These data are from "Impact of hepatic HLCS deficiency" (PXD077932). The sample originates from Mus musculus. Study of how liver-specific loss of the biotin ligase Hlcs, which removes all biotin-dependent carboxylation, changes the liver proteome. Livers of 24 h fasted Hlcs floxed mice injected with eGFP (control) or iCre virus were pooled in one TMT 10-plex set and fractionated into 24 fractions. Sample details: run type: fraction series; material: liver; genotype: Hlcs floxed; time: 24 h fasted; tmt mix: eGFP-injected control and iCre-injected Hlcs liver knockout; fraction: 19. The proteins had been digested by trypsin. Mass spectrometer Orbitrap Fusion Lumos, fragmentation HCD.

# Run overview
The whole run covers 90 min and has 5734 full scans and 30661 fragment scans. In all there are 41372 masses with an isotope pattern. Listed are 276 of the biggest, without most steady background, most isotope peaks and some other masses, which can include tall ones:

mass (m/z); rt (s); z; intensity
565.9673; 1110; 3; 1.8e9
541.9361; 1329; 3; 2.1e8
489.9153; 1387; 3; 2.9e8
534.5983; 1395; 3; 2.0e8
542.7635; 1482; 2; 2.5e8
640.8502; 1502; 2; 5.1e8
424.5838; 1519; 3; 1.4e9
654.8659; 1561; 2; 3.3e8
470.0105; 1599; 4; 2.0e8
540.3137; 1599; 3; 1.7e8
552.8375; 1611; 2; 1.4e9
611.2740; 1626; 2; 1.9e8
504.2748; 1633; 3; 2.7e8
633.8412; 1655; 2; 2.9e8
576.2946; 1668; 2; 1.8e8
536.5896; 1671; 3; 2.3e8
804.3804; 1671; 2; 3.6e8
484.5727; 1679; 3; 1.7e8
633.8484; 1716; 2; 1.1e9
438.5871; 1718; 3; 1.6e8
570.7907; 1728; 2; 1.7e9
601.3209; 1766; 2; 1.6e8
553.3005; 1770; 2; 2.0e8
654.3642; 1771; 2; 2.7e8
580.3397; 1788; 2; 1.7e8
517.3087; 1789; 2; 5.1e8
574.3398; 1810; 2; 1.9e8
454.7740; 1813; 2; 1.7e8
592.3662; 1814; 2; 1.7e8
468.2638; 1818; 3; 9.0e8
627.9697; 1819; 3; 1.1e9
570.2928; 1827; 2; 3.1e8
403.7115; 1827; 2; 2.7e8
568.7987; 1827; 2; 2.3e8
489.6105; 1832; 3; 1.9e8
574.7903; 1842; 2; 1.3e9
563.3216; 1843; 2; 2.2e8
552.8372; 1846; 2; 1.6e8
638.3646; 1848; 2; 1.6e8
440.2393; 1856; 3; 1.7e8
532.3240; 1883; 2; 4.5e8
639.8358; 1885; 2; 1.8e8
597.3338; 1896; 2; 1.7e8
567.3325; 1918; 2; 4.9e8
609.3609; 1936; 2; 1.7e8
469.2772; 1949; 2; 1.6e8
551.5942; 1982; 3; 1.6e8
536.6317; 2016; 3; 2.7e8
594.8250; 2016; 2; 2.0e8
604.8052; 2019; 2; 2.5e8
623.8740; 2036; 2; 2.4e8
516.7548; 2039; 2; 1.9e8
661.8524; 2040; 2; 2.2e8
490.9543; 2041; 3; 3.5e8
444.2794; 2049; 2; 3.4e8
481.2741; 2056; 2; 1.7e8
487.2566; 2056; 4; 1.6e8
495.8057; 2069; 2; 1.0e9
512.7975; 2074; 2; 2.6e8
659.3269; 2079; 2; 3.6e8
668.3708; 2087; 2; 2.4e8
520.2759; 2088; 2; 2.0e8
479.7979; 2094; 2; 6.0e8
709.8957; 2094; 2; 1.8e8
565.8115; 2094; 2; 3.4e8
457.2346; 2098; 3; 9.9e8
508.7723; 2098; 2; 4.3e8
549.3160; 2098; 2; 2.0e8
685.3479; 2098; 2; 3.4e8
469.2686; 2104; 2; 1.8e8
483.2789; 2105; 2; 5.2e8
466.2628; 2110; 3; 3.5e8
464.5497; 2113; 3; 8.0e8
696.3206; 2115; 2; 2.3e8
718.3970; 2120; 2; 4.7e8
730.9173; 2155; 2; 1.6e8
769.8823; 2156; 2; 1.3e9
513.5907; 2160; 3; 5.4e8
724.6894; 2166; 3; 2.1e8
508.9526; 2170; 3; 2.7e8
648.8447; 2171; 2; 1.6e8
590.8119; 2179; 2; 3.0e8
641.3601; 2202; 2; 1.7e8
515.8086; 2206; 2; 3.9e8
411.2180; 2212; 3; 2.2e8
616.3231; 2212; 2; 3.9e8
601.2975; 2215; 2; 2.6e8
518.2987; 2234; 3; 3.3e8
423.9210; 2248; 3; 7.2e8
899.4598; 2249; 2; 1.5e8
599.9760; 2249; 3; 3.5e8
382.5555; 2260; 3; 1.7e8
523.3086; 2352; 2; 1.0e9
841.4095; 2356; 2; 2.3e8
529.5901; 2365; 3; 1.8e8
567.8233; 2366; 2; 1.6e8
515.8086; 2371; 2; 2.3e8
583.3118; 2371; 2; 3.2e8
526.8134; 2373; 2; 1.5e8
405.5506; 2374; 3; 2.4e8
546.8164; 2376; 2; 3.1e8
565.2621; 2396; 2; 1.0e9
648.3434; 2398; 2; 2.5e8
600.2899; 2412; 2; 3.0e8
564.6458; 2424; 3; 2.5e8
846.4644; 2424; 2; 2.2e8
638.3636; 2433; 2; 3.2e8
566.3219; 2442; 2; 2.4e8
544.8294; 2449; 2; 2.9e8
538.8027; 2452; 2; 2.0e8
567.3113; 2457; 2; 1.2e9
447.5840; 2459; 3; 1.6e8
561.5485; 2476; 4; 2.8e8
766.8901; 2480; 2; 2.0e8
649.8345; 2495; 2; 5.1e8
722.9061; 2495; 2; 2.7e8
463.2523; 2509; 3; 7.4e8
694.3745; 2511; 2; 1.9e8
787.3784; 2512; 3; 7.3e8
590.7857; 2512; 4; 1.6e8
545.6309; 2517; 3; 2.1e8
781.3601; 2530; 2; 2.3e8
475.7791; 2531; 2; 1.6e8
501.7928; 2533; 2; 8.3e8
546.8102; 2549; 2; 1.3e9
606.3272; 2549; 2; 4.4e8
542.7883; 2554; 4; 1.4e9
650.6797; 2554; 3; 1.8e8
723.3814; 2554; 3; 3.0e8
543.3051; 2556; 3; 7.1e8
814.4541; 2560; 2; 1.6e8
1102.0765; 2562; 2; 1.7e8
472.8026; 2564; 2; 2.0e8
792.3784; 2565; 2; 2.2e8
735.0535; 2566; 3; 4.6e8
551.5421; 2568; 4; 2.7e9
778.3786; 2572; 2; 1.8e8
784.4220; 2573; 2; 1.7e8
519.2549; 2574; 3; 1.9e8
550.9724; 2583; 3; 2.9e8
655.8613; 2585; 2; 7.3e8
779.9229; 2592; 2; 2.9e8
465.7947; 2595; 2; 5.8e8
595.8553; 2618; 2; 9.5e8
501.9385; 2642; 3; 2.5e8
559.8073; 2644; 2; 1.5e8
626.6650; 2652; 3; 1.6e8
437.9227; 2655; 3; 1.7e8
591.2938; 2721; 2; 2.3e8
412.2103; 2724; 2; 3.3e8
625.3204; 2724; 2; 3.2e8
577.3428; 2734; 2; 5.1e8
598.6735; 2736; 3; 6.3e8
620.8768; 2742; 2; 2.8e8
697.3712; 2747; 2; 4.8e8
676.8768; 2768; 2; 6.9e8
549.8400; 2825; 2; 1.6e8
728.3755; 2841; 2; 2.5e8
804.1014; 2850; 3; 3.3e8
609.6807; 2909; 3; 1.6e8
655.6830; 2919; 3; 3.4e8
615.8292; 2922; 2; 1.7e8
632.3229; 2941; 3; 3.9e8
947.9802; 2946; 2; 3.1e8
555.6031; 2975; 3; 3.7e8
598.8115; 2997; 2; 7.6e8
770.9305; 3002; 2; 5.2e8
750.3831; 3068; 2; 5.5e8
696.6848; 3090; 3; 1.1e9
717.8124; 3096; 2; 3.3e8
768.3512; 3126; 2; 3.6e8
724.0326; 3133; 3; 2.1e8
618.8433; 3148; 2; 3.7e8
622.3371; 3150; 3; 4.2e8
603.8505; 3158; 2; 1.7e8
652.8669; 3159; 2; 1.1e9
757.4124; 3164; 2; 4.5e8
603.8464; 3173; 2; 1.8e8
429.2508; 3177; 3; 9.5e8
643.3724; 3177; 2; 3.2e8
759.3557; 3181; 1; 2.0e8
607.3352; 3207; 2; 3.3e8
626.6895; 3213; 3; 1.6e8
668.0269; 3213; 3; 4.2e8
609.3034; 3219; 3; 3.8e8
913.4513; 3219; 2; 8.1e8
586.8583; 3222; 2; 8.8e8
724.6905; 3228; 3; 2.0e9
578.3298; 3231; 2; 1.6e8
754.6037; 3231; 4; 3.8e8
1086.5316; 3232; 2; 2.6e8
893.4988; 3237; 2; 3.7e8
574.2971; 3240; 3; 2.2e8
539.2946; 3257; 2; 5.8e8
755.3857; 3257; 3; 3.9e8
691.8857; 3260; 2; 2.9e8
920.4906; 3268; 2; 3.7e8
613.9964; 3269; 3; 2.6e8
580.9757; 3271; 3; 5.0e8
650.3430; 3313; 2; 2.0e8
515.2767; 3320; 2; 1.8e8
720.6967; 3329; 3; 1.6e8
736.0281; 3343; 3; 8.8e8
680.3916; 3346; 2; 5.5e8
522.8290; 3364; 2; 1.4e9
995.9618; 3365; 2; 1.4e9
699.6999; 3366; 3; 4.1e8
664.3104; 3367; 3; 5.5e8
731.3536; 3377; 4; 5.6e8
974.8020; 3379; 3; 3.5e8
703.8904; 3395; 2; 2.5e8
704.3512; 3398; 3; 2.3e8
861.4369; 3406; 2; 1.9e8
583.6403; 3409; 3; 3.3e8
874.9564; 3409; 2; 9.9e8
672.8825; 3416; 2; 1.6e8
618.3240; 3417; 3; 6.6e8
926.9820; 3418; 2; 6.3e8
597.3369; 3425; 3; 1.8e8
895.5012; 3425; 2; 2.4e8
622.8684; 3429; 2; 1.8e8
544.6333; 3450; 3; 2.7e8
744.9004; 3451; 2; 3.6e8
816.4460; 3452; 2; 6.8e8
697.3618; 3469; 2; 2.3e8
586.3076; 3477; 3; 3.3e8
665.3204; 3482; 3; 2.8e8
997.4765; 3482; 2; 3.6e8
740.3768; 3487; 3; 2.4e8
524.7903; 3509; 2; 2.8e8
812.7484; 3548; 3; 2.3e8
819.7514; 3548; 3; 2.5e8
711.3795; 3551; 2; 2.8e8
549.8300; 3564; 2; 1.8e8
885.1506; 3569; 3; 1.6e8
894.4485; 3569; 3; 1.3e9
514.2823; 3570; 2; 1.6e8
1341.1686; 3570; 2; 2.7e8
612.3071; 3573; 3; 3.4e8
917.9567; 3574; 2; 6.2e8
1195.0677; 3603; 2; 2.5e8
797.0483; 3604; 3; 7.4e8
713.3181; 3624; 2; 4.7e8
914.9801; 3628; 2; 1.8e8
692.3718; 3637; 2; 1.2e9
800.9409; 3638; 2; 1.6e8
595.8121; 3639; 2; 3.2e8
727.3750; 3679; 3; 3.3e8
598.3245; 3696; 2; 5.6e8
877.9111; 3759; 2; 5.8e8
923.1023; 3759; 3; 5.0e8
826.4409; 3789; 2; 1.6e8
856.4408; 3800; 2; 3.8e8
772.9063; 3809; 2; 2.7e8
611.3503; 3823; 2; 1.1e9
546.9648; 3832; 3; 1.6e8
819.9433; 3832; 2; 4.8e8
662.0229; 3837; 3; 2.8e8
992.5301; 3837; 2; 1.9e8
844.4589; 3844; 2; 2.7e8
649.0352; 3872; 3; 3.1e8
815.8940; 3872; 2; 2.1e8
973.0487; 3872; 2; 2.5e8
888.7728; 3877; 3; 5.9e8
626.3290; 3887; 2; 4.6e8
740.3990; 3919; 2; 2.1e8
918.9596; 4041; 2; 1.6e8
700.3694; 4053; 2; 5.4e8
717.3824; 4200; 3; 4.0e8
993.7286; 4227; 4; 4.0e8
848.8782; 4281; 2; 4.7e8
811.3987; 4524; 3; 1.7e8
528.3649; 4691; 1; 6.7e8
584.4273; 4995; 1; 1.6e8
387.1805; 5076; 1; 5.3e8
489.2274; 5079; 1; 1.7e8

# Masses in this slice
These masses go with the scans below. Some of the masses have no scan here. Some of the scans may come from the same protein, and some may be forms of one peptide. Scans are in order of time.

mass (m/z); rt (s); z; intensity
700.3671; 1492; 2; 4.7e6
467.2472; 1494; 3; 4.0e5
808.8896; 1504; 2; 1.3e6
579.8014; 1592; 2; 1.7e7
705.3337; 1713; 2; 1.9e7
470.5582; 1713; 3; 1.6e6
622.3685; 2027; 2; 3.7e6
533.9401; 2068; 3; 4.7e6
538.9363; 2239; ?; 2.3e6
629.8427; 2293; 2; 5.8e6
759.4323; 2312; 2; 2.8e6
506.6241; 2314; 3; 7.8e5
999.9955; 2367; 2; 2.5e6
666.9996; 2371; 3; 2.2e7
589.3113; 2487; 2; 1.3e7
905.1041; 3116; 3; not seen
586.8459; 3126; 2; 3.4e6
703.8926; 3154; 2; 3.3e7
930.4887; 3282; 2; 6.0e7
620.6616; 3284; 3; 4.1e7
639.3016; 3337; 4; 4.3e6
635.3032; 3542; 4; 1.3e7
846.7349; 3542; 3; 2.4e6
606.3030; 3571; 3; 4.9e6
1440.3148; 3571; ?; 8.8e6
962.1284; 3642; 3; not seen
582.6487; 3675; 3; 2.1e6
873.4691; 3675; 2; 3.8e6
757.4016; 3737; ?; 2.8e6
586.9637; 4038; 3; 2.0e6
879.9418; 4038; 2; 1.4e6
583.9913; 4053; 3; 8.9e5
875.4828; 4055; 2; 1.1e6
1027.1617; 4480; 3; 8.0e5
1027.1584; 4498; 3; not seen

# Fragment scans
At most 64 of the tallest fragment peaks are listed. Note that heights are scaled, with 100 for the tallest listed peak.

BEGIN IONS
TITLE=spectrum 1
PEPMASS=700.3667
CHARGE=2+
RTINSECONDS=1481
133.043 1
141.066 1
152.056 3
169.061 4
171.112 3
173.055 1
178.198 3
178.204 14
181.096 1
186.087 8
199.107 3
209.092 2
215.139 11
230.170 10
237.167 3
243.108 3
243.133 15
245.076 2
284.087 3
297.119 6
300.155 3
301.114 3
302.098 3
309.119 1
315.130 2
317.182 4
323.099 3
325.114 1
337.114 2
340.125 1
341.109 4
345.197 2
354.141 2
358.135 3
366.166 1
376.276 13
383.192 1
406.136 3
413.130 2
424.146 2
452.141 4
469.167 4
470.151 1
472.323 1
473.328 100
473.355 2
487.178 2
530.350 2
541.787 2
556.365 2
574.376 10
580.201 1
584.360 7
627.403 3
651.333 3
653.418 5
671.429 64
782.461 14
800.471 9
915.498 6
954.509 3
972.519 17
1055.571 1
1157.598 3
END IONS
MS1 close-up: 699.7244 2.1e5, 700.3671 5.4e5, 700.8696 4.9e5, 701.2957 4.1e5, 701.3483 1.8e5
Explained peaks:
473.328 → y2
671.429 → y4
972.519 → y7
243.133 → b2
782.461 → y5-H2O
376.276 → y1
215.139 → a2
230.170 → cleaved tag
574.376 → y3
800.471 → y5
186.087 → internal GQ
297.119 → internal EGQ-H2O
915.498 → y6
653.418 → y4-H2O
300.155 → b3
199.107 → internal PT
302.098 → internal GDE
1157.598 → y9
358.135 → internal GQGD
171.112 → internal PT-CO
284.087 → internal GDE-H2O
243.108 → internal GQG
301.114 → internal QGD
954.509 → y7-H2O
245.076 → internal DE
315.130 → internal EGQ
541.787 → y8-H2O++
556.365 → y3-H2O
181.096 → internal PT-H2O
173.055 → internal GD
Top hit: LEGQGDEPTPK(tmt) (almost certain)
Source protein: Protein SGT1 homolog (Sugt1, Q9CX34)

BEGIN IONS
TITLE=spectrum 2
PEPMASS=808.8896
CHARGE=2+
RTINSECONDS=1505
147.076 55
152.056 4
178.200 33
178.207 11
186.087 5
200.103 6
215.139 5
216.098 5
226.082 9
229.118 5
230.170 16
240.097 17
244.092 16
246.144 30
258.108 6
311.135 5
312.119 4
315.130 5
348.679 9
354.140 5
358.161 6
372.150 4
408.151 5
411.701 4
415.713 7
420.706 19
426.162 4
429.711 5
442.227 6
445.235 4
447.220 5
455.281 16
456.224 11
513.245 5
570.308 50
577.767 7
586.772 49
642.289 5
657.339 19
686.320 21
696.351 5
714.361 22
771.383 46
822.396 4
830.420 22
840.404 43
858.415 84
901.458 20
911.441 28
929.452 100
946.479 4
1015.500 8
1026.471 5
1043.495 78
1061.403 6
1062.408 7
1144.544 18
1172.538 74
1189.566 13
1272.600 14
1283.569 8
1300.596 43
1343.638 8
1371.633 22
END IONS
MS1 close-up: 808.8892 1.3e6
Explained peaks:
929.452 → b8
858.415 → b7
1043.495 → b9
1172.538 → b10
147.076 → y1
570.308 → b3
771.383 → b6
840.404 → b7-H2O
1300.596 → b11
246.144 → y2
911.441 → b8-H2O
714.361 → b5
830.420 → a7
1371.633 → b12
901.458 → a8
657.339 → b4
1144.544 → a10
240.097 → internal EQ-H2O
230.170 → cleaved tag
455.281 → b2
244.092 → internal QD
1272.600 → a11
1015.500 → a9
1343.638 → a12
1283.569 → b11-NH3
258.108 → internal EQ
200.103 → internal QA
186.087 → internal AN
216.098 → internal GSA
696.351 → b5-H2O
354.140 → internal NEQ-H2O
1026.471 → b9-NH3
315.130 → internal ANE
229.118 → y2-NH3
372.150 → internal NEQ
Top hit: (tmt)-PQDSGGSANEQAVQ (almost certain)
Source protein: Elongin-B (Elob, P62869)

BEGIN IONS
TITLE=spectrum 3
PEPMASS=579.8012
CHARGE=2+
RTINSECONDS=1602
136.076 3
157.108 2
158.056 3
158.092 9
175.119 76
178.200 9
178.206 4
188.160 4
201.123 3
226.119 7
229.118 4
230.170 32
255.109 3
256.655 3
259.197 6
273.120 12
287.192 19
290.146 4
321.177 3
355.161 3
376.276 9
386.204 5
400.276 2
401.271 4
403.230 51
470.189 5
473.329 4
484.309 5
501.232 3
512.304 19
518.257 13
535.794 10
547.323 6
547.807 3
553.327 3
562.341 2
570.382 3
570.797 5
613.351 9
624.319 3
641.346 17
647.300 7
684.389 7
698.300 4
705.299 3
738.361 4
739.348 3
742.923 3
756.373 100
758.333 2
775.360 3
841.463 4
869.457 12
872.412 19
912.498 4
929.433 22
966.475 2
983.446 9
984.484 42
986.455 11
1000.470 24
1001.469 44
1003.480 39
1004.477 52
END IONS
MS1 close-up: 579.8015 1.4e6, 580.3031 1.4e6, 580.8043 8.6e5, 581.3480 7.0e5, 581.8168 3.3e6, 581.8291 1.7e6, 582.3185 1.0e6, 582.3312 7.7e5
Explained peaks:
756.373 → b5
175.119 → y1
403.230 → y3
984.484 → b7
230.170 → cleaved tag
512.304 → b3
287.192 → b1
872.412 → y7
641.346 → b4
518.257 → y4
273.120 → y2-NH3
869.457 → b6
158.092 → y1-NH3
613.351 → a4
226.119 → internal PQ
647.300 → y5
259.197 → a1
470.189 → internal PQED
484.309 → a3
570.797 → p-H2O++
386.204 → y3-NH3
290.146 → y2
841.463 → a6
738.361 → b5-H2O
698.300 → internal PQEDLD
229.118 → internal DL
501.232 → y4-NH3
739.348 → b5-NH3
775.360 → y6
624.319 → b4-NH3
355.161 → internal PQE
201.123 → internal DL-CO
758.333 → y6-NH3
966.475 → b7-H2O
157.108 → y1-H2O
Top hit: (tmt)-GPQEDLDR (almost certain)
Source protein: Malonyl-CoA-acyl carrier protein transacylase, mitochondrial (Mcat, Q8R3F5)

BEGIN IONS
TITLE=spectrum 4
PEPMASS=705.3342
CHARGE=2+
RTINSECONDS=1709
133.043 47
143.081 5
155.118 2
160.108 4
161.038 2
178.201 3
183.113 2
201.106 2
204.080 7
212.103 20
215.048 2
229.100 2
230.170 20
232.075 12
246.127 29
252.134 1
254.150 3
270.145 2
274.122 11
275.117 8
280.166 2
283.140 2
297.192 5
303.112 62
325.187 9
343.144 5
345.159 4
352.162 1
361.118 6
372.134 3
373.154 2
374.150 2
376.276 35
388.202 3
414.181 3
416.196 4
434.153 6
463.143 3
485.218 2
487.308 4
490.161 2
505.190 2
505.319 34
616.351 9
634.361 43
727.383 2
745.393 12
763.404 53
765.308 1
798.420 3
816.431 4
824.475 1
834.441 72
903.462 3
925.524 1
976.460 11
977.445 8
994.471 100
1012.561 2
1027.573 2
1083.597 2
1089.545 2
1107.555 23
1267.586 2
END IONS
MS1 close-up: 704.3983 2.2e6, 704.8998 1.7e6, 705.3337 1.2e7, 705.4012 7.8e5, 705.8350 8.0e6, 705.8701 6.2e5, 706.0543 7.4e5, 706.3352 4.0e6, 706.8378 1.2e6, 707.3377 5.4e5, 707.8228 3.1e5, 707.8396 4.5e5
Explained peaks:
994.471 → y6
834.441 → y5
303.112 → b3
763.404 → y4
133.043 → C(cam) immonium
634.361 → y3
376.276 → y1
505.319 → y2
246.127 → internal C(cam)I-CO
1107.555 → y7
230.170 → cleaved tag
745.393 → y4-H2O
232.075 → internal AC(cam)
274.122 → internal C(cam)I
976.460 → y6-H2O
616.351 → y3-H2O
275.117 → a3
977.445 → y6-NH3
204.080 → internal AC(cam)-CO
434.153 → internal C(cam)IC(cam)
361.118 → internal C(cam)AE
143.081 → b2
816.431 → y5-H2O
345.159 → internal AC(cam)I
487.308 → y2-H2O
416.196 → b4
388.202 → a4
1089.545 → y7-H2O
505.190 → internal AC(cam)IC(cam)
1267.586 → y8
490.161 → internal C(cam)AEE
Top hit: AAC(cam)IC(cam)AEEEK(tmt) (almost certain)
Source protein: Group XIIB secretory phospholipase A2-like protein (Pla2g12b, Q99P27)

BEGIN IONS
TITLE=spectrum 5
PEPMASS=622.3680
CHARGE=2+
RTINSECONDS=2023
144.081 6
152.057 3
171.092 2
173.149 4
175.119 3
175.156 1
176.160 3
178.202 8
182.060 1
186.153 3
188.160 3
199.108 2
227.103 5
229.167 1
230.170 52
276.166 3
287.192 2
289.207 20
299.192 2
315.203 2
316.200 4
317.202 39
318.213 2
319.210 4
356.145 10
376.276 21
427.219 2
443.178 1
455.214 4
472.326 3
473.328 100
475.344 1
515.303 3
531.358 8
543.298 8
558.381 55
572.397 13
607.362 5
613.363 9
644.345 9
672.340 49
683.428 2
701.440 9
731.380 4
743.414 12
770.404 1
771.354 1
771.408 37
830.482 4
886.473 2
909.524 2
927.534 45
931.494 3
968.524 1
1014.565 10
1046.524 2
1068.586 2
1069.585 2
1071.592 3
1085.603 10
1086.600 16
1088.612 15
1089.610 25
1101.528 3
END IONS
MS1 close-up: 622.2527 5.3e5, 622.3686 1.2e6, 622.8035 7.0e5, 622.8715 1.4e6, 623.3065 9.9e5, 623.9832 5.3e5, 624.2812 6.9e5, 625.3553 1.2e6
Explained peaks:
473.328 → y2
230.170 → cleaved tag
672.340 → b4
927.534 → y6
317.202 → b1
771.408 → b5
376.276 → y1
289.207 → a1
572.397 → y3
743.414 → a5
356.145 → internal PEE
644.345 → a4
613.363 → p-H2O++
701.440 → y4
543.298 → b3
227.103 → internal PE
455.214 → internal PEEV
830.482 → y5
515.303 → a3
683.428 → y4-H2O
199.108 → internal PE-CO
909.524 → y6-H2O
Top hit: (tmt)-SPEEVPK(tmt) (almost certain)
Source protein: Liprin-beta-2 (Ppfibp2, O35711) (or a close relative)

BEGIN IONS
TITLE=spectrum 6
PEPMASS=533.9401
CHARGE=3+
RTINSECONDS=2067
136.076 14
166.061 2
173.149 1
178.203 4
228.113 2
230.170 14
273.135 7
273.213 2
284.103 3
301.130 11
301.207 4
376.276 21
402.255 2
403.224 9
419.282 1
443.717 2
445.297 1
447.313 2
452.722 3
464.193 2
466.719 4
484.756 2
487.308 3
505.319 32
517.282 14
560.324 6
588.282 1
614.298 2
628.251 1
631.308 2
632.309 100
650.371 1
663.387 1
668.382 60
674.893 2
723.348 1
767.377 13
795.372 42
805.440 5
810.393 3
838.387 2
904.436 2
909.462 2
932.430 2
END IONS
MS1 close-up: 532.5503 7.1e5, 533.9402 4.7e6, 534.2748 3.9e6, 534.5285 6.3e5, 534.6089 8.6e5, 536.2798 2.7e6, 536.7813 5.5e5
Explained peaks:
632.309 → b4
668.382 → y3
795.372 → b5
505.319 → y2
376.276 → y1
230.170 → cleaved tag
136.076 → Y immonium
517.282 → b3
767.377 → a5
301.130 → internal YH
403.224 → y4++
273.135 → internal YH-CO
805.440 → y4
466.719 → b6++
301.207 → b1
487.308 → y2-H2O
932.430 → b6
484.756 → y5++
273.213 → a1
904.436 → a6
402.255 → b2
464.193 → internal YHY
614.298 → b4-H2O
650.371 → y3-H2O
Top hit: (tmt)-ATDDYHYEK(tmt) (almost certain)
Source protein: Splicing factor C9orf78 homolog (Q3TQI7)

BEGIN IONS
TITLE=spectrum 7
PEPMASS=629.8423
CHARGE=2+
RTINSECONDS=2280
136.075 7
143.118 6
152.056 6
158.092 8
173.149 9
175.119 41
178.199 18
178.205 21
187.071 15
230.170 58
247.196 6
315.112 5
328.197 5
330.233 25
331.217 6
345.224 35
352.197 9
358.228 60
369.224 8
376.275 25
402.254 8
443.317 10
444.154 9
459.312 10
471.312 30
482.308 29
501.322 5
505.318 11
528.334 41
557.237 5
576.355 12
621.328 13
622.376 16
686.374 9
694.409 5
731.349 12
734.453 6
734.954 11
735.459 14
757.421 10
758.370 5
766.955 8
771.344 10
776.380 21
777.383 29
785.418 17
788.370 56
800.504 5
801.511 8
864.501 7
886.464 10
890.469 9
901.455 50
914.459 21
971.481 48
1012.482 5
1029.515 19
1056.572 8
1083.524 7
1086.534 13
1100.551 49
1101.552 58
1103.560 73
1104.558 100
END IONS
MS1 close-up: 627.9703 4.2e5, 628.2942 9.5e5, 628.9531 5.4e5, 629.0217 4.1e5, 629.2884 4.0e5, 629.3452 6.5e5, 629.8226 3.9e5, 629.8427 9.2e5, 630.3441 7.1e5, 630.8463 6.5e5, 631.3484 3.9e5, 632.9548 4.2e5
Explained peaks:
230.170 → cleaved tag
971.481 → b7
175.119 → y1
345.224 → y3
914.459 → b6
785.418 → b5
621.328 → p-NH3++
757.421 → a5
886.464 → a6
158.092 → y1-NH3
331.217 → b1
501.322 → b3
328.197 → y3-NH3
Top hit: (tmt)-TLGHM(ox)EGLR (more likely than not)
Source protein: Immunoglobulin-like and fibronectin type III domain-containing protein 1 (Igfn1, Q3KNY0), if the peptide is right

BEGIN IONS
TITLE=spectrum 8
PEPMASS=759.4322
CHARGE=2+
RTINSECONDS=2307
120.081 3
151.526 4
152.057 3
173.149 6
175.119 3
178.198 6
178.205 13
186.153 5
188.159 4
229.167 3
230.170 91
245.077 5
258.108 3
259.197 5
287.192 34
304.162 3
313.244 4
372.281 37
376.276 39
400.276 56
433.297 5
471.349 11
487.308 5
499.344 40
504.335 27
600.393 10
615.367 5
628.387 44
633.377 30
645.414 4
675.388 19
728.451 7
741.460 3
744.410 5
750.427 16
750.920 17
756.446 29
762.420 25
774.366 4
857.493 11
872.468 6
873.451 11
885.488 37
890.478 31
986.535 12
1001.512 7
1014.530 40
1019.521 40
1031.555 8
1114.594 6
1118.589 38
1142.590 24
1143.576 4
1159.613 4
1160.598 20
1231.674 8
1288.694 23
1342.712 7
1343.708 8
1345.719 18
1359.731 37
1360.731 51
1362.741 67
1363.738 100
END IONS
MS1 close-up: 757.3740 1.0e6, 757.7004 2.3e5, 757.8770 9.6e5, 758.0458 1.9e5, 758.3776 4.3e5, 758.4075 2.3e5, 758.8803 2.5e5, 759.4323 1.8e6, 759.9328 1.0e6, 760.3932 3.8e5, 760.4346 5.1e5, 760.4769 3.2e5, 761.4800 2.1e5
Explained peaks:
230.170 → cleaved tag
400.276 → b2
628.387 → b4
1014.530 → b7
499.344 → b3
1019.521 → y6
376.276 → y1
1118.589 → y7
885.488 → b6
372.281 → a2
287.192 → b1
890.478 → y5
633.377 → y3
756.446 → b5
504.335 → y2
762.420 → y4
1142.590 → b8
750.920 → p-NH3++
750.427 → p-H2O++
986.535 → a7
857.493 → a6
471.349 → a3
873.451 → y5-NH3
600.393 → a4
1231.674 → y8
728.451 → a5
1001.512 → y6-H2O
1114.594 → a8
872.468 → y5-H2O
487.308 → y2-NH3
259.197 → a1
744.410 → y4-H2O
615.367 → y3-H2O
258.108 → internal EQ
Top hit: (tmt)-GIVEQEEQK(tmt) (almost certain)
Source protein: Splicing factor C9orf78 homolog (Q3TQI7)

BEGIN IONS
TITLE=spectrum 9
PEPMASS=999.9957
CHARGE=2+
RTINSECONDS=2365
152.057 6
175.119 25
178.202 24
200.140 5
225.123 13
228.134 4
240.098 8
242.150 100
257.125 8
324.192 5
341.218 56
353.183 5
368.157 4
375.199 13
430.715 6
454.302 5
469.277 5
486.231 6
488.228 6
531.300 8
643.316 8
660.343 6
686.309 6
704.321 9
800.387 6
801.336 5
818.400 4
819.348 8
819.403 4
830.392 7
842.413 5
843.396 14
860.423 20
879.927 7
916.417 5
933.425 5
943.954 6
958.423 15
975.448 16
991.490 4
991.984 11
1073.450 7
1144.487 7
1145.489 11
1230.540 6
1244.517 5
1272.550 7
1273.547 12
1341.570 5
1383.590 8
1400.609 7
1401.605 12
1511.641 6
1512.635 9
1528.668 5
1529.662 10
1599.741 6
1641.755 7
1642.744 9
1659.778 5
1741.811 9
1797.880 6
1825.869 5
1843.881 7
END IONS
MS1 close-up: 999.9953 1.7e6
Explained peaks:
242.150 → b2
341.218 → b3
175.119 → y1
860.423 → y7
975.448 → y8
958.423 → y8-NH3
843.396 → y7-NH3
225.123 → b2-NH3
375.199 → y3
1401.605 → y12-NH3 iso1
643.316 → y5-NH3
531.300 → y4
257.125 → internal QQ
1073.450 → y9-NH3
1400.609 → y12-NH3
1641.755 → y14-NH3
1144.487 → y10-NH3
1272.550 → y11-NH3
660.343 → y5
488.228 → y8++
486.231 → internal AEER
454.302 → b4
1528.668 → y13-NH3
842.413 → y7-H2O
469.277 → internal QVLQ
200.140 → internal QV-CO
324.192 → b3-NH3
228.134 → internal QV
991.490 → p-NH3++
Top hit: IQVLQQQADDAEERAER (almost certain)
Source protein: Tropomyosin 3, related sequence 7 (Tpm3-rs7, D3Z2H9)

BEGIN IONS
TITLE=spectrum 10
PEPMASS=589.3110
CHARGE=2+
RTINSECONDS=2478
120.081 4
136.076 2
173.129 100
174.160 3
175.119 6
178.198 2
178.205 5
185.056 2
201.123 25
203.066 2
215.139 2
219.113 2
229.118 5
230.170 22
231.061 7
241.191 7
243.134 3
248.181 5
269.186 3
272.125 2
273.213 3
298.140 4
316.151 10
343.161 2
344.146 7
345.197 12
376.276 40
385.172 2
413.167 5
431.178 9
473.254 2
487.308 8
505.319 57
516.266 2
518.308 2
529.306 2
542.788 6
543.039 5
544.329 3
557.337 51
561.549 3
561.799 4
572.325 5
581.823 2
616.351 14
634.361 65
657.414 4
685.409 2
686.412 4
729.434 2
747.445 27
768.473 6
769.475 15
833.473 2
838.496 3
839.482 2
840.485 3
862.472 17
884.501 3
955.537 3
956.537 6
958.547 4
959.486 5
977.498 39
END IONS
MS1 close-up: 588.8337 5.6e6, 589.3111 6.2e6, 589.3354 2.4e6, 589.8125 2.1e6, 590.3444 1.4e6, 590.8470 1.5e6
Explained peaks:
173.129 → a2
634.361 → y3
505.319 → y2
376.276 → y1
977.498 → y6
747.445 → y4
201.123 → b2
230.170 → cleaved tag
862.472 → y5
616.351 → y3-H2O
316.151 → b3
431.178 → b4
487.308 → y2-H2O
231.061 → internal DD
344.146 → internal IDD
413.167 → b4-H2O
229.118 → internal ID
959.486 → y6-H2O
298.140 → b3-H2O
243.134 → internal LE
203.066 → internal DD-CO
729.434 → y4-H2O
215.139 → internal LE-CO
Top hit: SIDDLEEK(tmt) (almost certain)
Source protein: a variant or close relative of Tropomyosin 3, related sequence 7 (Tpm3-rs7, D3Z2H9)

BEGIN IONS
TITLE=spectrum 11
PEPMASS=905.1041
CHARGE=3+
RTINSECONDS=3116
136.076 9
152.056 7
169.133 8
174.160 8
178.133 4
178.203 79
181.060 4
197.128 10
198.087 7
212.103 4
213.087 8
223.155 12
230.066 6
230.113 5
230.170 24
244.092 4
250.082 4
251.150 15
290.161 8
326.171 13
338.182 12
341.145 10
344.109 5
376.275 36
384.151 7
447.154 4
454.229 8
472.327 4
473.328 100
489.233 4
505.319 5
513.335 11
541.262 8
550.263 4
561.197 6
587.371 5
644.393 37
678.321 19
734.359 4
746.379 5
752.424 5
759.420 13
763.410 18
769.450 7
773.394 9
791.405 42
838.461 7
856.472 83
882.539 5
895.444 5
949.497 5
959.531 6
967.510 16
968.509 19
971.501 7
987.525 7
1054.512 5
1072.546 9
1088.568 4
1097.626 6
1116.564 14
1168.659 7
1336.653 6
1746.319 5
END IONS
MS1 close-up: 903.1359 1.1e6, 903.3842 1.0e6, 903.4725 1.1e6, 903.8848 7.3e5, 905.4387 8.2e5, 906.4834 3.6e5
Explained peaks:
473.328 → y2
856.472 → y6
791.405 → b7
644.393 → y4
376.275 → y1
230.170 → cleaved tag
678.321 → b6
763.410 → a7
251.150 → b2
1116.564 → b10
326.171 → internal PVE
759.420 → y5
223.155 → a2
338.182 → b3
341.145 → internal PDQ
197.128 → internal PV
773.394 → b7-H2O
136.076 → Y immonium
1072.546 → y8
213.087 → internal PD
169.133 → internal PV-CO
454.229 → internal PDQL
987.525 → b9
971.501 → y7
838.461 → y6-H2O
384.151 → internal PDGN
959.531 → a9
1336.653 → b12
587.371 → y3
1088.568 → a10
550.263 → b5
489.233 → internal PVEY
244.092 → internal DQ
212.103 → internal NP
Top hit: HISPDQLPVEYGGTM(ox)TDPDGNPK(tmt) (almost certain)
Source protein: SEC14-like protein 2 (Sec14l2, Q99J08)

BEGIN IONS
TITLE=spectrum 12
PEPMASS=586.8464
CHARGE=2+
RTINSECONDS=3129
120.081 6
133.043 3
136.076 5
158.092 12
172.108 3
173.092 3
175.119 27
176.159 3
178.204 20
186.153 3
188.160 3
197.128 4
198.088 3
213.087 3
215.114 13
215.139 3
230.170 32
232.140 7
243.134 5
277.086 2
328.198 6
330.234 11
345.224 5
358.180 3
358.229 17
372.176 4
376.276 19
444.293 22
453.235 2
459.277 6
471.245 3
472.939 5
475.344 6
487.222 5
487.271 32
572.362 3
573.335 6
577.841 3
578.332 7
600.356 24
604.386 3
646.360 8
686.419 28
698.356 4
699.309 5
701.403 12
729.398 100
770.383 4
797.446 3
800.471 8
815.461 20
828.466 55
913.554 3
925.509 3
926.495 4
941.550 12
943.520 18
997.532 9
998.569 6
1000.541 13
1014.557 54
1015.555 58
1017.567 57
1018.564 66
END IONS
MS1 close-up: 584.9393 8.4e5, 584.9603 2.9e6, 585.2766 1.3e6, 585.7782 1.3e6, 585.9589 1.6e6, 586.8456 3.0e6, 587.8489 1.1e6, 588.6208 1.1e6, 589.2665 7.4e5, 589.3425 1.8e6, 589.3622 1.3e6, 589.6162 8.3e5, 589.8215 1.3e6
Explained peaks:
729.398 → b4
828.466 → b5
230.170 → cleaved tag
487.271 → b2
686.419 → y6
175.119 → y1
600.356 → b3
444.293 → y4
815.461 → y7
358.229 → b1
215.114 → y2-NH3
701.403 → a4
941.550 → b6
158.092 → y1-NH3
330.234 → a1
800.471 → a5
232.140 → y2
578.332 → p-NH3++
998.569 → b7
328.198 → y3-NH3
573.335 → y5
459.277 → a2
345.224 → y3
243.134 → internal EL
372.176 → internal ELE
215.139 → internal EL-CO
797.446 → y7-H2O
577.841 → p-H2O++
471.245 → internal ELEV
572.362 → a3
913.554 → a6
Top hit: (tmt)-QELEVLGR (almost certain)
Source protein: BH3-interacting domain death agonist (Bid, P70444)

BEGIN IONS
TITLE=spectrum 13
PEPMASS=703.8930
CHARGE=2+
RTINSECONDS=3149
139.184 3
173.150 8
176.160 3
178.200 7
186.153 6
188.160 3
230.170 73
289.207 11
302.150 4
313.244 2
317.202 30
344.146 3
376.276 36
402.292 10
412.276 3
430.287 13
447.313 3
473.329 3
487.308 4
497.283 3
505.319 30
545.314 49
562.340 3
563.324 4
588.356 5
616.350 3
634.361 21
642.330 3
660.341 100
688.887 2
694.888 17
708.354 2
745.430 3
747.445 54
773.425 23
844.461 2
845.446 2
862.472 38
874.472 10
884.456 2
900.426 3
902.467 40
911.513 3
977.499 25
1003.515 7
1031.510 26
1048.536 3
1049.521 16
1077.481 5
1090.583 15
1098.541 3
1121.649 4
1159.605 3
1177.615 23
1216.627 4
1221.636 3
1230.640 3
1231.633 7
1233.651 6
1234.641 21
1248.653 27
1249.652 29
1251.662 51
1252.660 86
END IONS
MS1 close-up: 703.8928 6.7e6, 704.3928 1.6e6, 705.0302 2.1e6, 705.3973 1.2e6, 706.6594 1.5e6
Compared with scan 10, the neutral mass is about 229.16 Da heavier. Recurring here: that scan's y1, y2, y3, y4, y5 and y6. Moved by the same mass: that scan's b2 to 430.287, b3 to 545.314, b4 to 660.341.
Explained peaks:
660.341 → b4
230.170 → cleaved tag
747.445 → y4
545.314 → b3
902.467 → b6
862.472 → y5
376.276 → y1
505.319 → y2
317.202 → b1
1031.510 → b7
977.499 → y6
773.425 → b5
634.361 → y3
694.888 → p-H2O++
1090.583 → y7
430.287 → b2
289.207 → a1
402.292 → a2
874.472 → a6
1003.515 → a7
487.308 → y2-H2O
745.430 → a5
616.350 → y3-H2O
642.330 → b4-H2O
344.146 → internal IDD
412.276 → b2-H2O
845.446 → y5-NH3
884.456 → b6-H2O
844.461 → y5-H2O
Top hit: (tmt)-SIDDLEEK(tmt) (almost certain)
Source protein: a variant or close relative of Tropomyosin 3, related sequence 7 (Tpm3-rs7, D3Z2H9)

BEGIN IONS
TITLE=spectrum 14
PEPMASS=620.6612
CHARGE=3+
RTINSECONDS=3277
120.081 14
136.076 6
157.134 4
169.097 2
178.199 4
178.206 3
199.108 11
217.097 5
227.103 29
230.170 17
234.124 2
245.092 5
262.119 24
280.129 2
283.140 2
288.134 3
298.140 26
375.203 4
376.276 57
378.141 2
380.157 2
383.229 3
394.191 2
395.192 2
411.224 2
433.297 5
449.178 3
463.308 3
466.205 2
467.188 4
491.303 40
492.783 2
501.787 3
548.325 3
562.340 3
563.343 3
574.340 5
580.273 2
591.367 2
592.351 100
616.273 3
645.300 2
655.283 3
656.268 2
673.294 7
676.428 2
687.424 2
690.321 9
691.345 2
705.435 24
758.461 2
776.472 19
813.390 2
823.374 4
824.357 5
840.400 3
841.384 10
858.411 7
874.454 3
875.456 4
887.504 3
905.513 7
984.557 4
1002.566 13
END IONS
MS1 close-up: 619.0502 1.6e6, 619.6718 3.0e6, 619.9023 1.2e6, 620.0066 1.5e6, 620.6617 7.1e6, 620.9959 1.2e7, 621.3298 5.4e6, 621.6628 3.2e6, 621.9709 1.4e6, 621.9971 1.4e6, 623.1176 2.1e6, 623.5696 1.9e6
Explained peaks:
592.351 → y3
376.276 → y1
491.303 → y2
227.103 → internal PE
298.140 → internal APE
705.435 → y4
262.119 → b2
776.472 → y5
230.170 → cleaved tag
120.081 → F immonium
1002.566 → y7
199.108 → internal PE-CO
841.384 → b9-NH3
690.321 → b7
858.411 → b9
673.294 → b7-NH3
905.513 → y6
245.092 → b2-NH3
574.340 → y3-H2O
375.203 → b3
984.557 → y7-H2O
887.504 → y6-H2O
501.787 → y7++
840.400 → b9-H2O
616.273 → b6-NH3
234.124 → a2
758.461 → y5-H2O
395.192 → internal PAPE
411.224 → internal PEAI
169.097 → internal PA
280.129 → internal APE-H2O
283.140 → internal GGPA
687.424 → y4-H2O
492.783 → y7-H2O++
Top hit: FNISNGGPAPEAITDK(tmt) (almost certain)
Source protein: Phosphoglucomutase-1 (Pgm1, Q9D0F9)

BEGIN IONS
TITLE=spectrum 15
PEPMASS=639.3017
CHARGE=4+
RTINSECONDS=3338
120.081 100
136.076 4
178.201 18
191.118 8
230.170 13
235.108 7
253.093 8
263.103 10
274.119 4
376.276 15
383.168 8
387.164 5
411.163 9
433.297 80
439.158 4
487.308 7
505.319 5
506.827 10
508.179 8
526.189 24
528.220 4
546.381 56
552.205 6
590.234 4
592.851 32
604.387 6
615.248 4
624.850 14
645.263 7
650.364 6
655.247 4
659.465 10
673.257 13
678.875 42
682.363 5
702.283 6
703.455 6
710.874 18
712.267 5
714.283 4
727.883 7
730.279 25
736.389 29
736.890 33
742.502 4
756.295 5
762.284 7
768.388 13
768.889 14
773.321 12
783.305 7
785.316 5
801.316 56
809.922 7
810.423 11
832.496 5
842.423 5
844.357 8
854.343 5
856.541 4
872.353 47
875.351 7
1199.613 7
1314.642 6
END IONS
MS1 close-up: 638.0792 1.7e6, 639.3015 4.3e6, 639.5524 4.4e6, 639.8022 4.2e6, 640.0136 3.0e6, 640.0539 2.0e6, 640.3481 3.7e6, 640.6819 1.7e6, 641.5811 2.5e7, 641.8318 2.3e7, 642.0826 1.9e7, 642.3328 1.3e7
Explained peaks:
120.081 → F immonium
433.297 → y2
801.316 → b8
546.381 → y3
872.353 → b9
678.875 → y11-CH4SO++
736.890 → y12-CH4SO++ iso1
592.851 → y9-CH4SO++
736.389 → y12-CH4SO++
730.279 → b7
526.189 → b5
710.874 → y11++
376.276 → y1
624.850 → y9++
768.889 → y12++ iso1
230.170 → cleaved tag
673.257 → b6
768.388 → y12++
773.321 → a8
263.103 → internal DF
659.465 → y4
411.163 → b4
253.093 → internal HD
508.179 → b5-H2O
844.357 → a9
383.168 → a4
235.108 → internal DF-CO
783.305 → b8-H2O
645.263 → a6
702.283 → a7
650.364 → y10-CH4SO++
712.267 → b7-H2O
854.343 → b9-H2O
682.363 → y10++
655.247 → b6-H2O
439.158 → internal GEHD
742.502 → y5-CH4SO
856.541 → y6-CH4SO
Top hit: SGEHDFGAAFDGDGDRNM(ox)ILGK(tmt) (almost certain)
Source protein: Phosphoglucomutase-1 (Pgm1, Q9D0F9)

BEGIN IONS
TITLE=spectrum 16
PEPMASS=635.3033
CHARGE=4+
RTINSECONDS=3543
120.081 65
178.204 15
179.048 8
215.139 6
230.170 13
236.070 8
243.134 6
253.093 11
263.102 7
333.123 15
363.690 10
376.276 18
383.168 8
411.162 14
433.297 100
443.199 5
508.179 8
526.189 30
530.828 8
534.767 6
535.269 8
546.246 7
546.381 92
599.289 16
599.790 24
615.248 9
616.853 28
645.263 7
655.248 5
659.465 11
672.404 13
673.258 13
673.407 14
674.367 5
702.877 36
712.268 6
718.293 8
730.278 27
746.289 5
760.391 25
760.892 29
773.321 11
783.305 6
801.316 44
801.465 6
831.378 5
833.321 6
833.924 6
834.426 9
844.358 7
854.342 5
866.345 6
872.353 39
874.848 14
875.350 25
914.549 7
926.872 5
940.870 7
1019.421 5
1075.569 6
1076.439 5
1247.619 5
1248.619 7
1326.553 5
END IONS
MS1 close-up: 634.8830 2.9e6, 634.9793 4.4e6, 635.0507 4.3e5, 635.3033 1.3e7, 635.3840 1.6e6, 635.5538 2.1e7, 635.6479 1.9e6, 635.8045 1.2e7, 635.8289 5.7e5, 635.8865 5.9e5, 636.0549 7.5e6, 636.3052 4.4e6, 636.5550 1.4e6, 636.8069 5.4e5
Against scan 15, this peptide measures about 15.99 Da lighter. Shared peaks include scan 15's b6, b7, b8, b9, y1, y2, y3 and y4. Shifted by that mass, divided by the ion's charge: that scan's y9++ to 616.853, y10++ to 674.367, y11++ to 702.877, y12++ to 760.391.
Explained peaks:
433.297 → y2
546.381 → y3
120.081 → F immonium
801.316 → b8
872.353 → b9
702.877 → y11++
526.189 → b5
760.892 → y12++ iso1
616.853 → y9++
730.278 → b7
760.391 → y12++
875.350 → b17++ iso1
376.276 → y1
599.289 → y20++++
411.162 → b4
874.848 → b17++
673.258 → b6
230.170 → cleaved tag
253.093 → internal HD
659.465 → y4
773.321 → a8
834.426 → y13++ iso1
508.179 → b5-H2O
530.828 → y7++
383.168 → a4
645.263 → a6
844.358 → a9
263.102 → internal DF
712.268 → b7-H2O
783.305 → b8-H2O
833.924 → y13++
655.248 → b6-H2O
674.367 → y10++
1019.421 → b10
443.199 → internal GDRN
854.342 → b9-H2O
Top hit: SGEHDFGAAFDGDGDRNMILGK(tmt) (almost certain)
Source protein: Phosphoglucomutase-1 (Pgm1, Q9D0F9)

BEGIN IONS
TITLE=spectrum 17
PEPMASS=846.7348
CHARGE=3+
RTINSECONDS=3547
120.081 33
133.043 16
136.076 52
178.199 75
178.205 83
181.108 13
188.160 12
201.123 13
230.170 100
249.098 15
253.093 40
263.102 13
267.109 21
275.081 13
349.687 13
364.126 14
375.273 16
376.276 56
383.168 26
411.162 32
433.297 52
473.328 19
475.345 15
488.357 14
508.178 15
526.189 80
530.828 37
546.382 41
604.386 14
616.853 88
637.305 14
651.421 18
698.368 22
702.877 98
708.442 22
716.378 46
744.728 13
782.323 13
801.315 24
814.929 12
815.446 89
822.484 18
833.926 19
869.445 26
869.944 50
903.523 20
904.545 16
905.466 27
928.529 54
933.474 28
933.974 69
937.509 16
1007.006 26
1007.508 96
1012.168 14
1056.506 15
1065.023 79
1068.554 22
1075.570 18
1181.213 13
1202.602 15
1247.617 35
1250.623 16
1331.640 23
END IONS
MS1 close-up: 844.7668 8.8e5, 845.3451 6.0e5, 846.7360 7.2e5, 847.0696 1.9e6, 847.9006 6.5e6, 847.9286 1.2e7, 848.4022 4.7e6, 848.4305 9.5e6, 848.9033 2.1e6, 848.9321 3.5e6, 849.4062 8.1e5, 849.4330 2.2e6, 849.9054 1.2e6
Same neutral mass as scan 16, in a different charge state and at about the same time. The peaks in common include that scan's b8, y1, y2, y3, y7++, y9++, y11++ and y13++.
Explained peaks:
230.170 → cleaved tag
702.877 → y11++
616.853 → y9++
526.189 → b5
376.276 → y1
433.297 → y2
869.944 → y14++ iso1
546.382 → y3
530.828 → y7++
120.081 → F immonium
411.162 → b4
933.474 → y16++
869.445 → y14++
1007.006 → y17++
383.168 → a4
801.315 → b8
833.926 → y13++
904.545 → y6
508.178 → b5-H2O
Top hit: SGEHDFGAAFDGDGDRNMILGK(tmt) (almost certain)
Source protein: Phosphoglucomutase-1 (Pgm1, Q9D0F9)

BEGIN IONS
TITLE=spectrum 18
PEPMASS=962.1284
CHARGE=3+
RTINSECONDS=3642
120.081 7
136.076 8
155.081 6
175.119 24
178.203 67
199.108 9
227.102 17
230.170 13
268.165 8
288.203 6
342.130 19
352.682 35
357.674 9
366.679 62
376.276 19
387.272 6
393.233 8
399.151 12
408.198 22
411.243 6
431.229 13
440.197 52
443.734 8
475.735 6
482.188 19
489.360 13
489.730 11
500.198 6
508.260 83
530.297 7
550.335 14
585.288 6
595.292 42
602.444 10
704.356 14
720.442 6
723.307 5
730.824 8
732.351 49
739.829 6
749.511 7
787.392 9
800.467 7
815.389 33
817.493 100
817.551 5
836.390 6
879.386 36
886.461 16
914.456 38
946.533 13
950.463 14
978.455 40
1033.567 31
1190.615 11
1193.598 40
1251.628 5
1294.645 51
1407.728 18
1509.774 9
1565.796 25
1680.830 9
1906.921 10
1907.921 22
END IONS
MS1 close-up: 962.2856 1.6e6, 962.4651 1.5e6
Explained peaks:
817.493 → y7
508.260 → b2
366.679 → b4++
440.197 → b5++
1294.645 → y11
732.351 → b4
595.292 → b3
1193.598 → y10
978.455 → b6
914.456 → b6-CH4SO
879.386 → b5
815.389 → b5-CH4SO
1033.567 → y9
1565.796 → y14
175.119 → y1
1907.921 → y17 iso1
342.130 → internal PED
1407.728 → y12
227.102 → internal PE
704.356 → a4
550.335 → y4
950.463 → a6
230.170 → cleaved tag
946.533 → y8
431.229 → internal PGIY
399.151 → internal PEDG
489.730 → b6++
1906.921 → y17
199.108 → internal PE-CO
1680.830 → y15
357.674 → b4-H2O++
393.233 → b1
268.165 → internal PGI
136.076 → Y immonium
800.467 → y7-NH3
530.297 → internal PGIYV
288.203 → y2
720.442 → y6
387.272 → y3
155.081 → internal PG
500.198 → internal PEDGT
Top hit: (tmt)-YN(deam)SHM(ox)VPEDGTLTC(cam)SEPGIYVLR (almost certain)
Source protein: SEC14-like protein 2 (Sec14l2, Q99J08)

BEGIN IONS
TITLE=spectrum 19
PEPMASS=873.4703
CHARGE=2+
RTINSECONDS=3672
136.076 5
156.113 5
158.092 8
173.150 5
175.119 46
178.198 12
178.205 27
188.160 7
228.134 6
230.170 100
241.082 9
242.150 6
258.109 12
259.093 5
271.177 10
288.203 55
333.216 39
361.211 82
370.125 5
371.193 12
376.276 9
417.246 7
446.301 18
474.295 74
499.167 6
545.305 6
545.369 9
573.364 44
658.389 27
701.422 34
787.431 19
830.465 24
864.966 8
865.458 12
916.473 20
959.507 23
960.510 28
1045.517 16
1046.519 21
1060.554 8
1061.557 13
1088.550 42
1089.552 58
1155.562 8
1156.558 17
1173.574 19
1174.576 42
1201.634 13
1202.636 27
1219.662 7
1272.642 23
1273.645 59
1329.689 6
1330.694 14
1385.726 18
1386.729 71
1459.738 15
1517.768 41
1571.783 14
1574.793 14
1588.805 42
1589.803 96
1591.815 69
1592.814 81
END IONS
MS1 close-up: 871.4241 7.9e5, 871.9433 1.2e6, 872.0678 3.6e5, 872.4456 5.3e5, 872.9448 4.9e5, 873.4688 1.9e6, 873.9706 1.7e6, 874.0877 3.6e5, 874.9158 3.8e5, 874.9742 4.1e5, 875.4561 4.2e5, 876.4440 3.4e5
Explained peaks:
230.170 → cleaved tag
361.211 → b1
474.295 → b2
288.203 → y2
175.119 → y1
573.364 → b3
1088.550 → b7
333.216 → a1
701.422 → b4
658.389 → y5
830.465 → b5
1272.642 → y10
959.507 → b6
916.473 → y7
1173.574 → y9
787.431 → y6
1385.726 → y11
446.301 → a2
1156.558 → y9-NH3
1045.517 → y8
1201.634 → b8
371.193 → internal ELQ
258.109 → internal QE
271.177 → y2-NH3
545.369 → a3
241.082 → internal EE-H2O
1060.554 → a7
158.092 → y1-NH3
1155.562 → y9-H2O
417.246 → y3
545.305 → y4
1329.689 → b9
228.134 → internal VQ
242.150 → internal LQ
259.093 → internal EE
Top hit: (tmt)-MLVQEEELQEIR (almost certain)
Source protein: NADPH-dependent 3-keto-steroid reductase Hsd3b5 (Hsd3b5, Q61694) (or a close relative)

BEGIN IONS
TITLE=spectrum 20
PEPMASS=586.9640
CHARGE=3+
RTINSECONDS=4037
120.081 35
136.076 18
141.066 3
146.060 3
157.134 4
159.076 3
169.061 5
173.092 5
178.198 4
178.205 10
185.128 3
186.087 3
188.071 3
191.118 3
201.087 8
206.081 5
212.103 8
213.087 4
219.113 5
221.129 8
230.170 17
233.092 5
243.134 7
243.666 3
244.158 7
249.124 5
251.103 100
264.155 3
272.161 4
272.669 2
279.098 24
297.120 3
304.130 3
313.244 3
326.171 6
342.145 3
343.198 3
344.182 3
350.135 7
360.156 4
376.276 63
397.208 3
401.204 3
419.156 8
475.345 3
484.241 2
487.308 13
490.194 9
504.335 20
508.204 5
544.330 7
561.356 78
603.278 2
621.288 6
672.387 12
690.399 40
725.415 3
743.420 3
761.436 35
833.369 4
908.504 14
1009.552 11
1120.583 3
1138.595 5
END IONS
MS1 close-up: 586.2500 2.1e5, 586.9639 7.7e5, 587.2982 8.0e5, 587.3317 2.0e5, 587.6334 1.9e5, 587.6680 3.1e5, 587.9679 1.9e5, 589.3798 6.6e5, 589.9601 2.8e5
Explained peaks:
251.103 → a2
561.356 → y3
376.276 → y1
690.399 → y4
761.436 → y5
120.081 → F immonium
279.098 → b2
504.335 → y2
136.076 → Y immonium
230.170 → cleaved tag
908.504 → y6
487.308 → y2-NH3
672.387 → y4-H2O
1009.552 → y7
490.194 → b5-H2O
221.129 → internal TF-CO
419.156 → b4-H2O
201.087 → internal AE
350.135 → b3
243.134 → internal LE
244.158 → y2-NH3++
544.330 → y3-NH3
326.171 → internal LET-H2O
621.288 → b6
508.204 → b5
219.113 → internal FA
173.092 → internal AE-CO
1138.595 → y8
249.124 → internal TF
272.161 → internal SAL
833.369 → b8-H2O
157.134 → internal AL-CO
141.066 → internal AS-H2O
185.128 → internal AL
344.182 → internal LET
186.087 → internal GQ
159.076 → internal AS
191.118 → internal FA-CO
743.420 → y5-H2O
1120.583 → y8-H2O
343.198 → internal ASAL
401.204 → internal SALE
272.669 → y3-NH3++
603.278 → b6-H2O
Top hit: DYASALETFAEGQK(tmt) (almost certain)
Source protein: Protein SGT1 homolog (Sugt1, Q9CX34)

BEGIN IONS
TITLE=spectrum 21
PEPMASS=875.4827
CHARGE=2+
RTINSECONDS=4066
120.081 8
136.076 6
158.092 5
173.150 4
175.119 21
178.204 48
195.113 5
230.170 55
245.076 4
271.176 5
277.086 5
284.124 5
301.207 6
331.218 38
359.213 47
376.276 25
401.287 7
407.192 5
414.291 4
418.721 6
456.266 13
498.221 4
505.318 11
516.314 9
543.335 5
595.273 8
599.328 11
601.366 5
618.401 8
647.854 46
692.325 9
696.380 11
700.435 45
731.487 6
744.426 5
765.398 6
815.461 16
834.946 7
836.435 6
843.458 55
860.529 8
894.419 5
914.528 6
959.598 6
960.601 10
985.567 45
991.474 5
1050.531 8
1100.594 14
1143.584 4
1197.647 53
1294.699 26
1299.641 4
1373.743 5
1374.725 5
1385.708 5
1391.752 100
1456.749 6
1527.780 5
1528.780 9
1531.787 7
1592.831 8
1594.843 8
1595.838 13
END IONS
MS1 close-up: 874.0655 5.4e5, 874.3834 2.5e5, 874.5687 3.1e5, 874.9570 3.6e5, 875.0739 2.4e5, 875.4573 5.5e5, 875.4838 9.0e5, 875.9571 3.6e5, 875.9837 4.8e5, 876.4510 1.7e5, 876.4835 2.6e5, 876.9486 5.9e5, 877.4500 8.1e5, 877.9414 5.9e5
Explained peaks:
1391.752 → y13
230.170 → cleaved tag
1197.647 → y11
359.213 → b1
647.854 → y12++
985.567 → y9
700.435 → y6
331.218 → a1
1294.699 → y12
175.119 → y1
815.461 → y7
1100.594 → y10
456.266 → b2
599.328 → y11++
696.380 → y13++
1050.531 → b8
595.273 → internal PPDAVD
401.287 → y3
765.398 → b5
836.435 → b6
914.528 → y8
407.192 → internal PPPD
601.366 → y5
271.176 → y2-NH3
284.124 → internal PDA
1373.743 → y13-H2O
195.113 → internal PP
1374.725 → y13-NH3
158.092 → y1-NH3
498.221 → internal PDAVD
Top hit: (tmt)-EPPPDAVDVAELLR (almost certain)
Source protein: Malonyl-CoA-acyl carrier protein transacylase, mitochondrial (Mcat, Q8R3F5)

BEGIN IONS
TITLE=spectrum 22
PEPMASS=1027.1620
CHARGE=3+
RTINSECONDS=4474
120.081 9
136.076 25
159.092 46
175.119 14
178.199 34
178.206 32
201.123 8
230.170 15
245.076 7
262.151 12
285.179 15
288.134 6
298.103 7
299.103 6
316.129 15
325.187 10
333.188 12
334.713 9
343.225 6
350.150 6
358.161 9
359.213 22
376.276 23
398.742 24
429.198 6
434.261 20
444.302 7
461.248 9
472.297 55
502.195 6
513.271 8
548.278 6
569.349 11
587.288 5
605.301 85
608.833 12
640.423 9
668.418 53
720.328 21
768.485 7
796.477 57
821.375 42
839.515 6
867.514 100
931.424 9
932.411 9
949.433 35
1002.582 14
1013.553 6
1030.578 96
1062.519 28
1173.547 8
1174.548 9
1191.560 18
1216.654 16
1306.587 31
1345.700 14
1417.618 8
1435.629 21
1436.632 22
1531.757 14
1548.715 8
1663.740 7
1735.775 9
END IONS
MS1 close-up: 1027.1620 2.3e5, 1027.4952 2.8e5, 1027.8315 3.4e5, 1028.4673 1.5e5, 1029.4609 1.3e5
Explained peaks:
867.514 → b6
1030.578 → b7
605.301 → y6
796.477 → b5
472.297 → b2
668.418 → b4
159.092 → W immonium
821.375 → y8
949.433 → y9
1306.587 → y12
1062.519 → y10
136.076 → Y immonium
1436.632 → y13 iso1
359.213 → b1
1435.629 → y13
720.328 → y7
1191.560 → y11
1216.654 → b8
316.129 → internal WE
230.170 → cleaved tag
175.119 → y1
1345.700 → b9
1002.582 → a7
1531.757 → b11
333.188 → y3
262.151 → y2
569.349 → b3
325.187 → internal PVQ
358.161 → internal DLE
932.411 → y17++
931.424 → y9-H2O
1174.548 → y11-H2O iso1
461.248 → y4
640.423 → a4
1548.715 → y14
1417.618 → y13-H2O
1173.547 → y11-H2O
1663.740 → y15
245.076 → internal ED
768.485 → a5
444.302 → a2
350.150 → internal YW
839.515 → a6
1013.553 → b7-NH3
429.198 → internal EADL
548.278 → y5
502.195 → internal WEAD
288.134 → internal WE-CO
587.288 → y6-H2O
Top hit: (tmt)-ELPVQAYWEADLEDELQTDGSQASR (almost certain)
Source protein: BH3-interacting domain death agonist (Bid, P70444)

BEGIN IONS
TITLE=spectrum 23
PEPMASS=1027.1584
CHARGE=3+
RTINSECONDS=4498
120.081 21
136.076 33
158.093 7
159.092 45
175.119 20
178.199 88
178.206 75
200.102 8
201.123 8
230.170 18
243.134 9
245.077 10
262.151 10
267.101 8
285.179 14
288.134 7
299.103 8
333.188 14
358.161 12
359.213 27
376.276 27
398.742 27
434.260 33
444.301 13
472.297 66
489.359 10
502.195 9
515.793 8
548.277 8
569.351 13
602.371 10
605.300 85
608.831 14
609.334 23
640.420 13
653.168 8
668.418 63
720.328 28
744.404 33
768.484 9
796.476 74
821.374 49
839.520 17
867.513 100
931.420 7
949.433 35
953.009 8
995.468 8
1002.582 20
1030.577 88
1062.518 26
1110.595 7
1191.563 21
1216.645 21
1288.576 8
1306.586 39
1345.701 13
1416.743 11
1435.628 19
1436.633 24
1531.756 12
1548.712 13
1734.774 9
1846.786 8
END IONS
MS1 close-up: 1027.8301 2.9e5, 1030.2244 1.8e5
Same precursor as scan 22 and at about the same time. The peaks in common include that scan's y7, y8, y9, y10, y11, y12, y13 and y14.
Explained peaks:
867.513 → b6
1030.577 → b7
605.300 → y6
796.476 → b5
472.297 → b2
668.418 → b4
821.374 → y8
159.092 → W immonium
1306.586 → y12
949.433 → y9
136.076 → Y immonium
720.328 → y7
359.213 → b1
1062.518 → y10
1436.633 → y13 iso1
1216.645 → b8
1191.563 → y11
1002.582 → a7
175.119 → y1
1435.628 → y13
230.170 → cleaved tag
839.520 → a6
333.188 → y3
569.351 → b3
1345.701 → b9
640.420 → a4
1548.712 → y14
444.301 → a2
358.161 → internal DLE
1531.756 → b11
1416.743 → b10
245.077 → internal ED
262.151 → y2
502.195 → internal WEAD
1734.774 → y16
243.134 → internal LE
768.484 → a5
548.277 → y5
1288.576 → y12-H2O
200.102 → internal QA
1846.786 → y17-NH3
931.420 → y9-H2O
158.093 → y1-NH3
Top hit: (tmt)-ELPVQAYWEADLEDELQTDGSQASR (almost certain)
Source protein: BH3-interacting domain death agonist (Bid, P70444)

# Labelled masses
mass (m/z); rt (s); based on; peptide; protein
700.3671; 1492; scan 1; LEGQGDEPTPK(tmt); Sugt1
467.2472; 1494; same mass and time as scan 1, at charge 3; LEGQGDEPTPK(tmt); Sugt1
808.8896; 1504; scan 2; (tmt)-PQDSGGSANEQAVQ; Elob
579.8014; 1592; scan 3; (tmt)-GPQEDLDR; Mcat
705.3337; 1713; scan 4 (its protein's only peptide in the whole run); AAC(cam)IC(cam)AEEEK(tmt); Pla2g12b (rests on one peptide)
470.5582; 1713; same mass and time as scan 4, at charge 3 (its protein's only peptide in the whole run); AAC(cam)IC(cam)AEEEK(tmt); Pla2g12b (rests on one peptide)
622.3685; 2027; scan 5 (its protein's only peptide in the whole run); (tmt)-SPEEVPK(tmt); Ppfibp2 (or a close relative) (rests on one peptide)
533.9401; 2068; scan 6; (tmt)-ATDDYHYEK(tmt); Splicing factor C9orf78 homolog (Q3TQI7)
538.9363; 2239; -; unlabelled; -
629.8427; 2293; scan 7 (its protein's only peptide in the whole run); (tmt)-TLGHM(ox)EGLR (uncertain); Igfn1, if the peptide is right (rests on one peptide)
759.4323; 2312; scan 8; (tmt)-GIVEQEEQK(tmt); Splicing factor C9orf78 homolog (Q3TQI7)
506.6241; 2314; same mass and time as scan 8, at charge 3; (tmt)-GIVEQEEQK(tmt); Splicing factor C9orf78 homolog (Q3TQI7)
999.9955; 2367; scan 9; IQVLQQQADDAEERAER; Tpm3-rs7
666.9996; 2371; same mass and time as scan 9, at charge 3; IQVLQQQADDAEERAER; Tpm3-rs7
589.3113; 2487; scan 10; SIDDLEEK(tmt); a variant or close relative of Tpm3-rs7
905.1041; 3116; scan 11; HISPDQLPVEYGGTM(ox)TDPDGNPK(tmt); Sec14l2
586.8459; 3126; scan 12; (tmt)-QELEVLGR; Bid
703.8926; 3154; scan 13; (tmt)-SIDDLEEK(tmt); a variant or close relative of Tpm3-rs7
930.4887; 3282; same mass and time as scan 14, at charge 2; FNISNGGPAPEAITDK(tmt); Pgm1
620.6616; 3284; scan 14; FNISNGGPAPEAITDK(tmt); Pgm1
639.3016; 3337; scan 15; SGEHDFGAAFDGDGDRNM(ox)ILGK(tmt); Pgm1
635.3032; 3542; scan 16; SGEHDFGAAFDGDGDRNMILGK(tmt); Pgm1
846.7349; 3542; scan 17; SGEHDFGAAFDGDGDRNMILGK(tmt); Pgm1
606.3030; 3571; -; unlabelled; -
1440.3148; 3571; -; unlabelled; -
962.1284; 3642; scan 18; (tmt)-YN(deam)SHM(ox)VPEDGTLTC(cam)SEPGIYVLR; Sec14l2
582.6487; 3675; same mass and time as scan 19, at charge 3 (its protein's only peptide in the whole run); (tmt)-MLVQEEELQEIR; Hsd3b5 (or a close relative) (rests on one peptide)
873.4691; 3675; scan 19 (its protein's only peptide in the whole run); (tmt)-MLVQEEELQEIR; Hsd3b5 (or a close relative) (rests on one peptide)
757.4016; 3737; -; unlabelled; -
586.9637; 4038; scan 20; DYASALETFAEGQK(tmt); Sugt1
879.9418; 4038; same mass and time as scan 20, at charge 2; DYASALETFAEGQK(tmt); Sugt1
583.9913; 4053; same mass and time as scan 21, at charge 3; (tmt)-EPPPDAVDVAELLR; Mcat
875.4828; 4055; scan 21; (tmt)-EPPPDAVDVAELLR; Mcat
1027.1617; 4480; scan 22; (tmt)-ELPVQAYWEADLEDELQTDGSQASR; Bid
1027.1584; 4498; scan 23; (tmt)-ELPVQAYWEADLEDELQTDGSQASR; Bid

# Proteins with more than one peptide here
- Scans 1 and 20: 2 peptides of Protein SGT1 homolog (Sugt1, Q9CX34). These scans cover residues 94-107 and 228-238 of its 336 residues.
- Scans 3 and 21: 2 peptides of Malonyl-CoA-acyl carrier protein transacylase, mitochondrial (Mcat, Q8R3F5). These scans cover residues 25-38 and 107-114 of its 381 residues.
- Scans 6 and 8: 2 peptides of Splicing factor C9orf78 homolog (Q3TQI7). These scans cover residues 128-136 and 273-281 of its 289 residues.
- Scans 9, 10 and 13: 2 peptides of Tropomyosin 3, related sequence 7 (Tpm3-rs7, D3Z2H9) or of its close relatives.
- Scans 11 and 18: 2 peptides of SEC14-like protein 2 (Sec14l2, Q99J08). These scans cover residues 231-253 and 342-364 of its 403 residues.
- Scans 12, 22 and 23: 2 peptides of BH3-interacting domain death agonist (Bid, P70444). These scans cover residues 33-65 of its 195 residues.
- Scans 14, 15, 16 and 17: 2 peptides of Phosphoglucomutase-1 (Pgm1, Q9D0F9). These scans cover residues 131-146 and 278-299 of its 562 residues.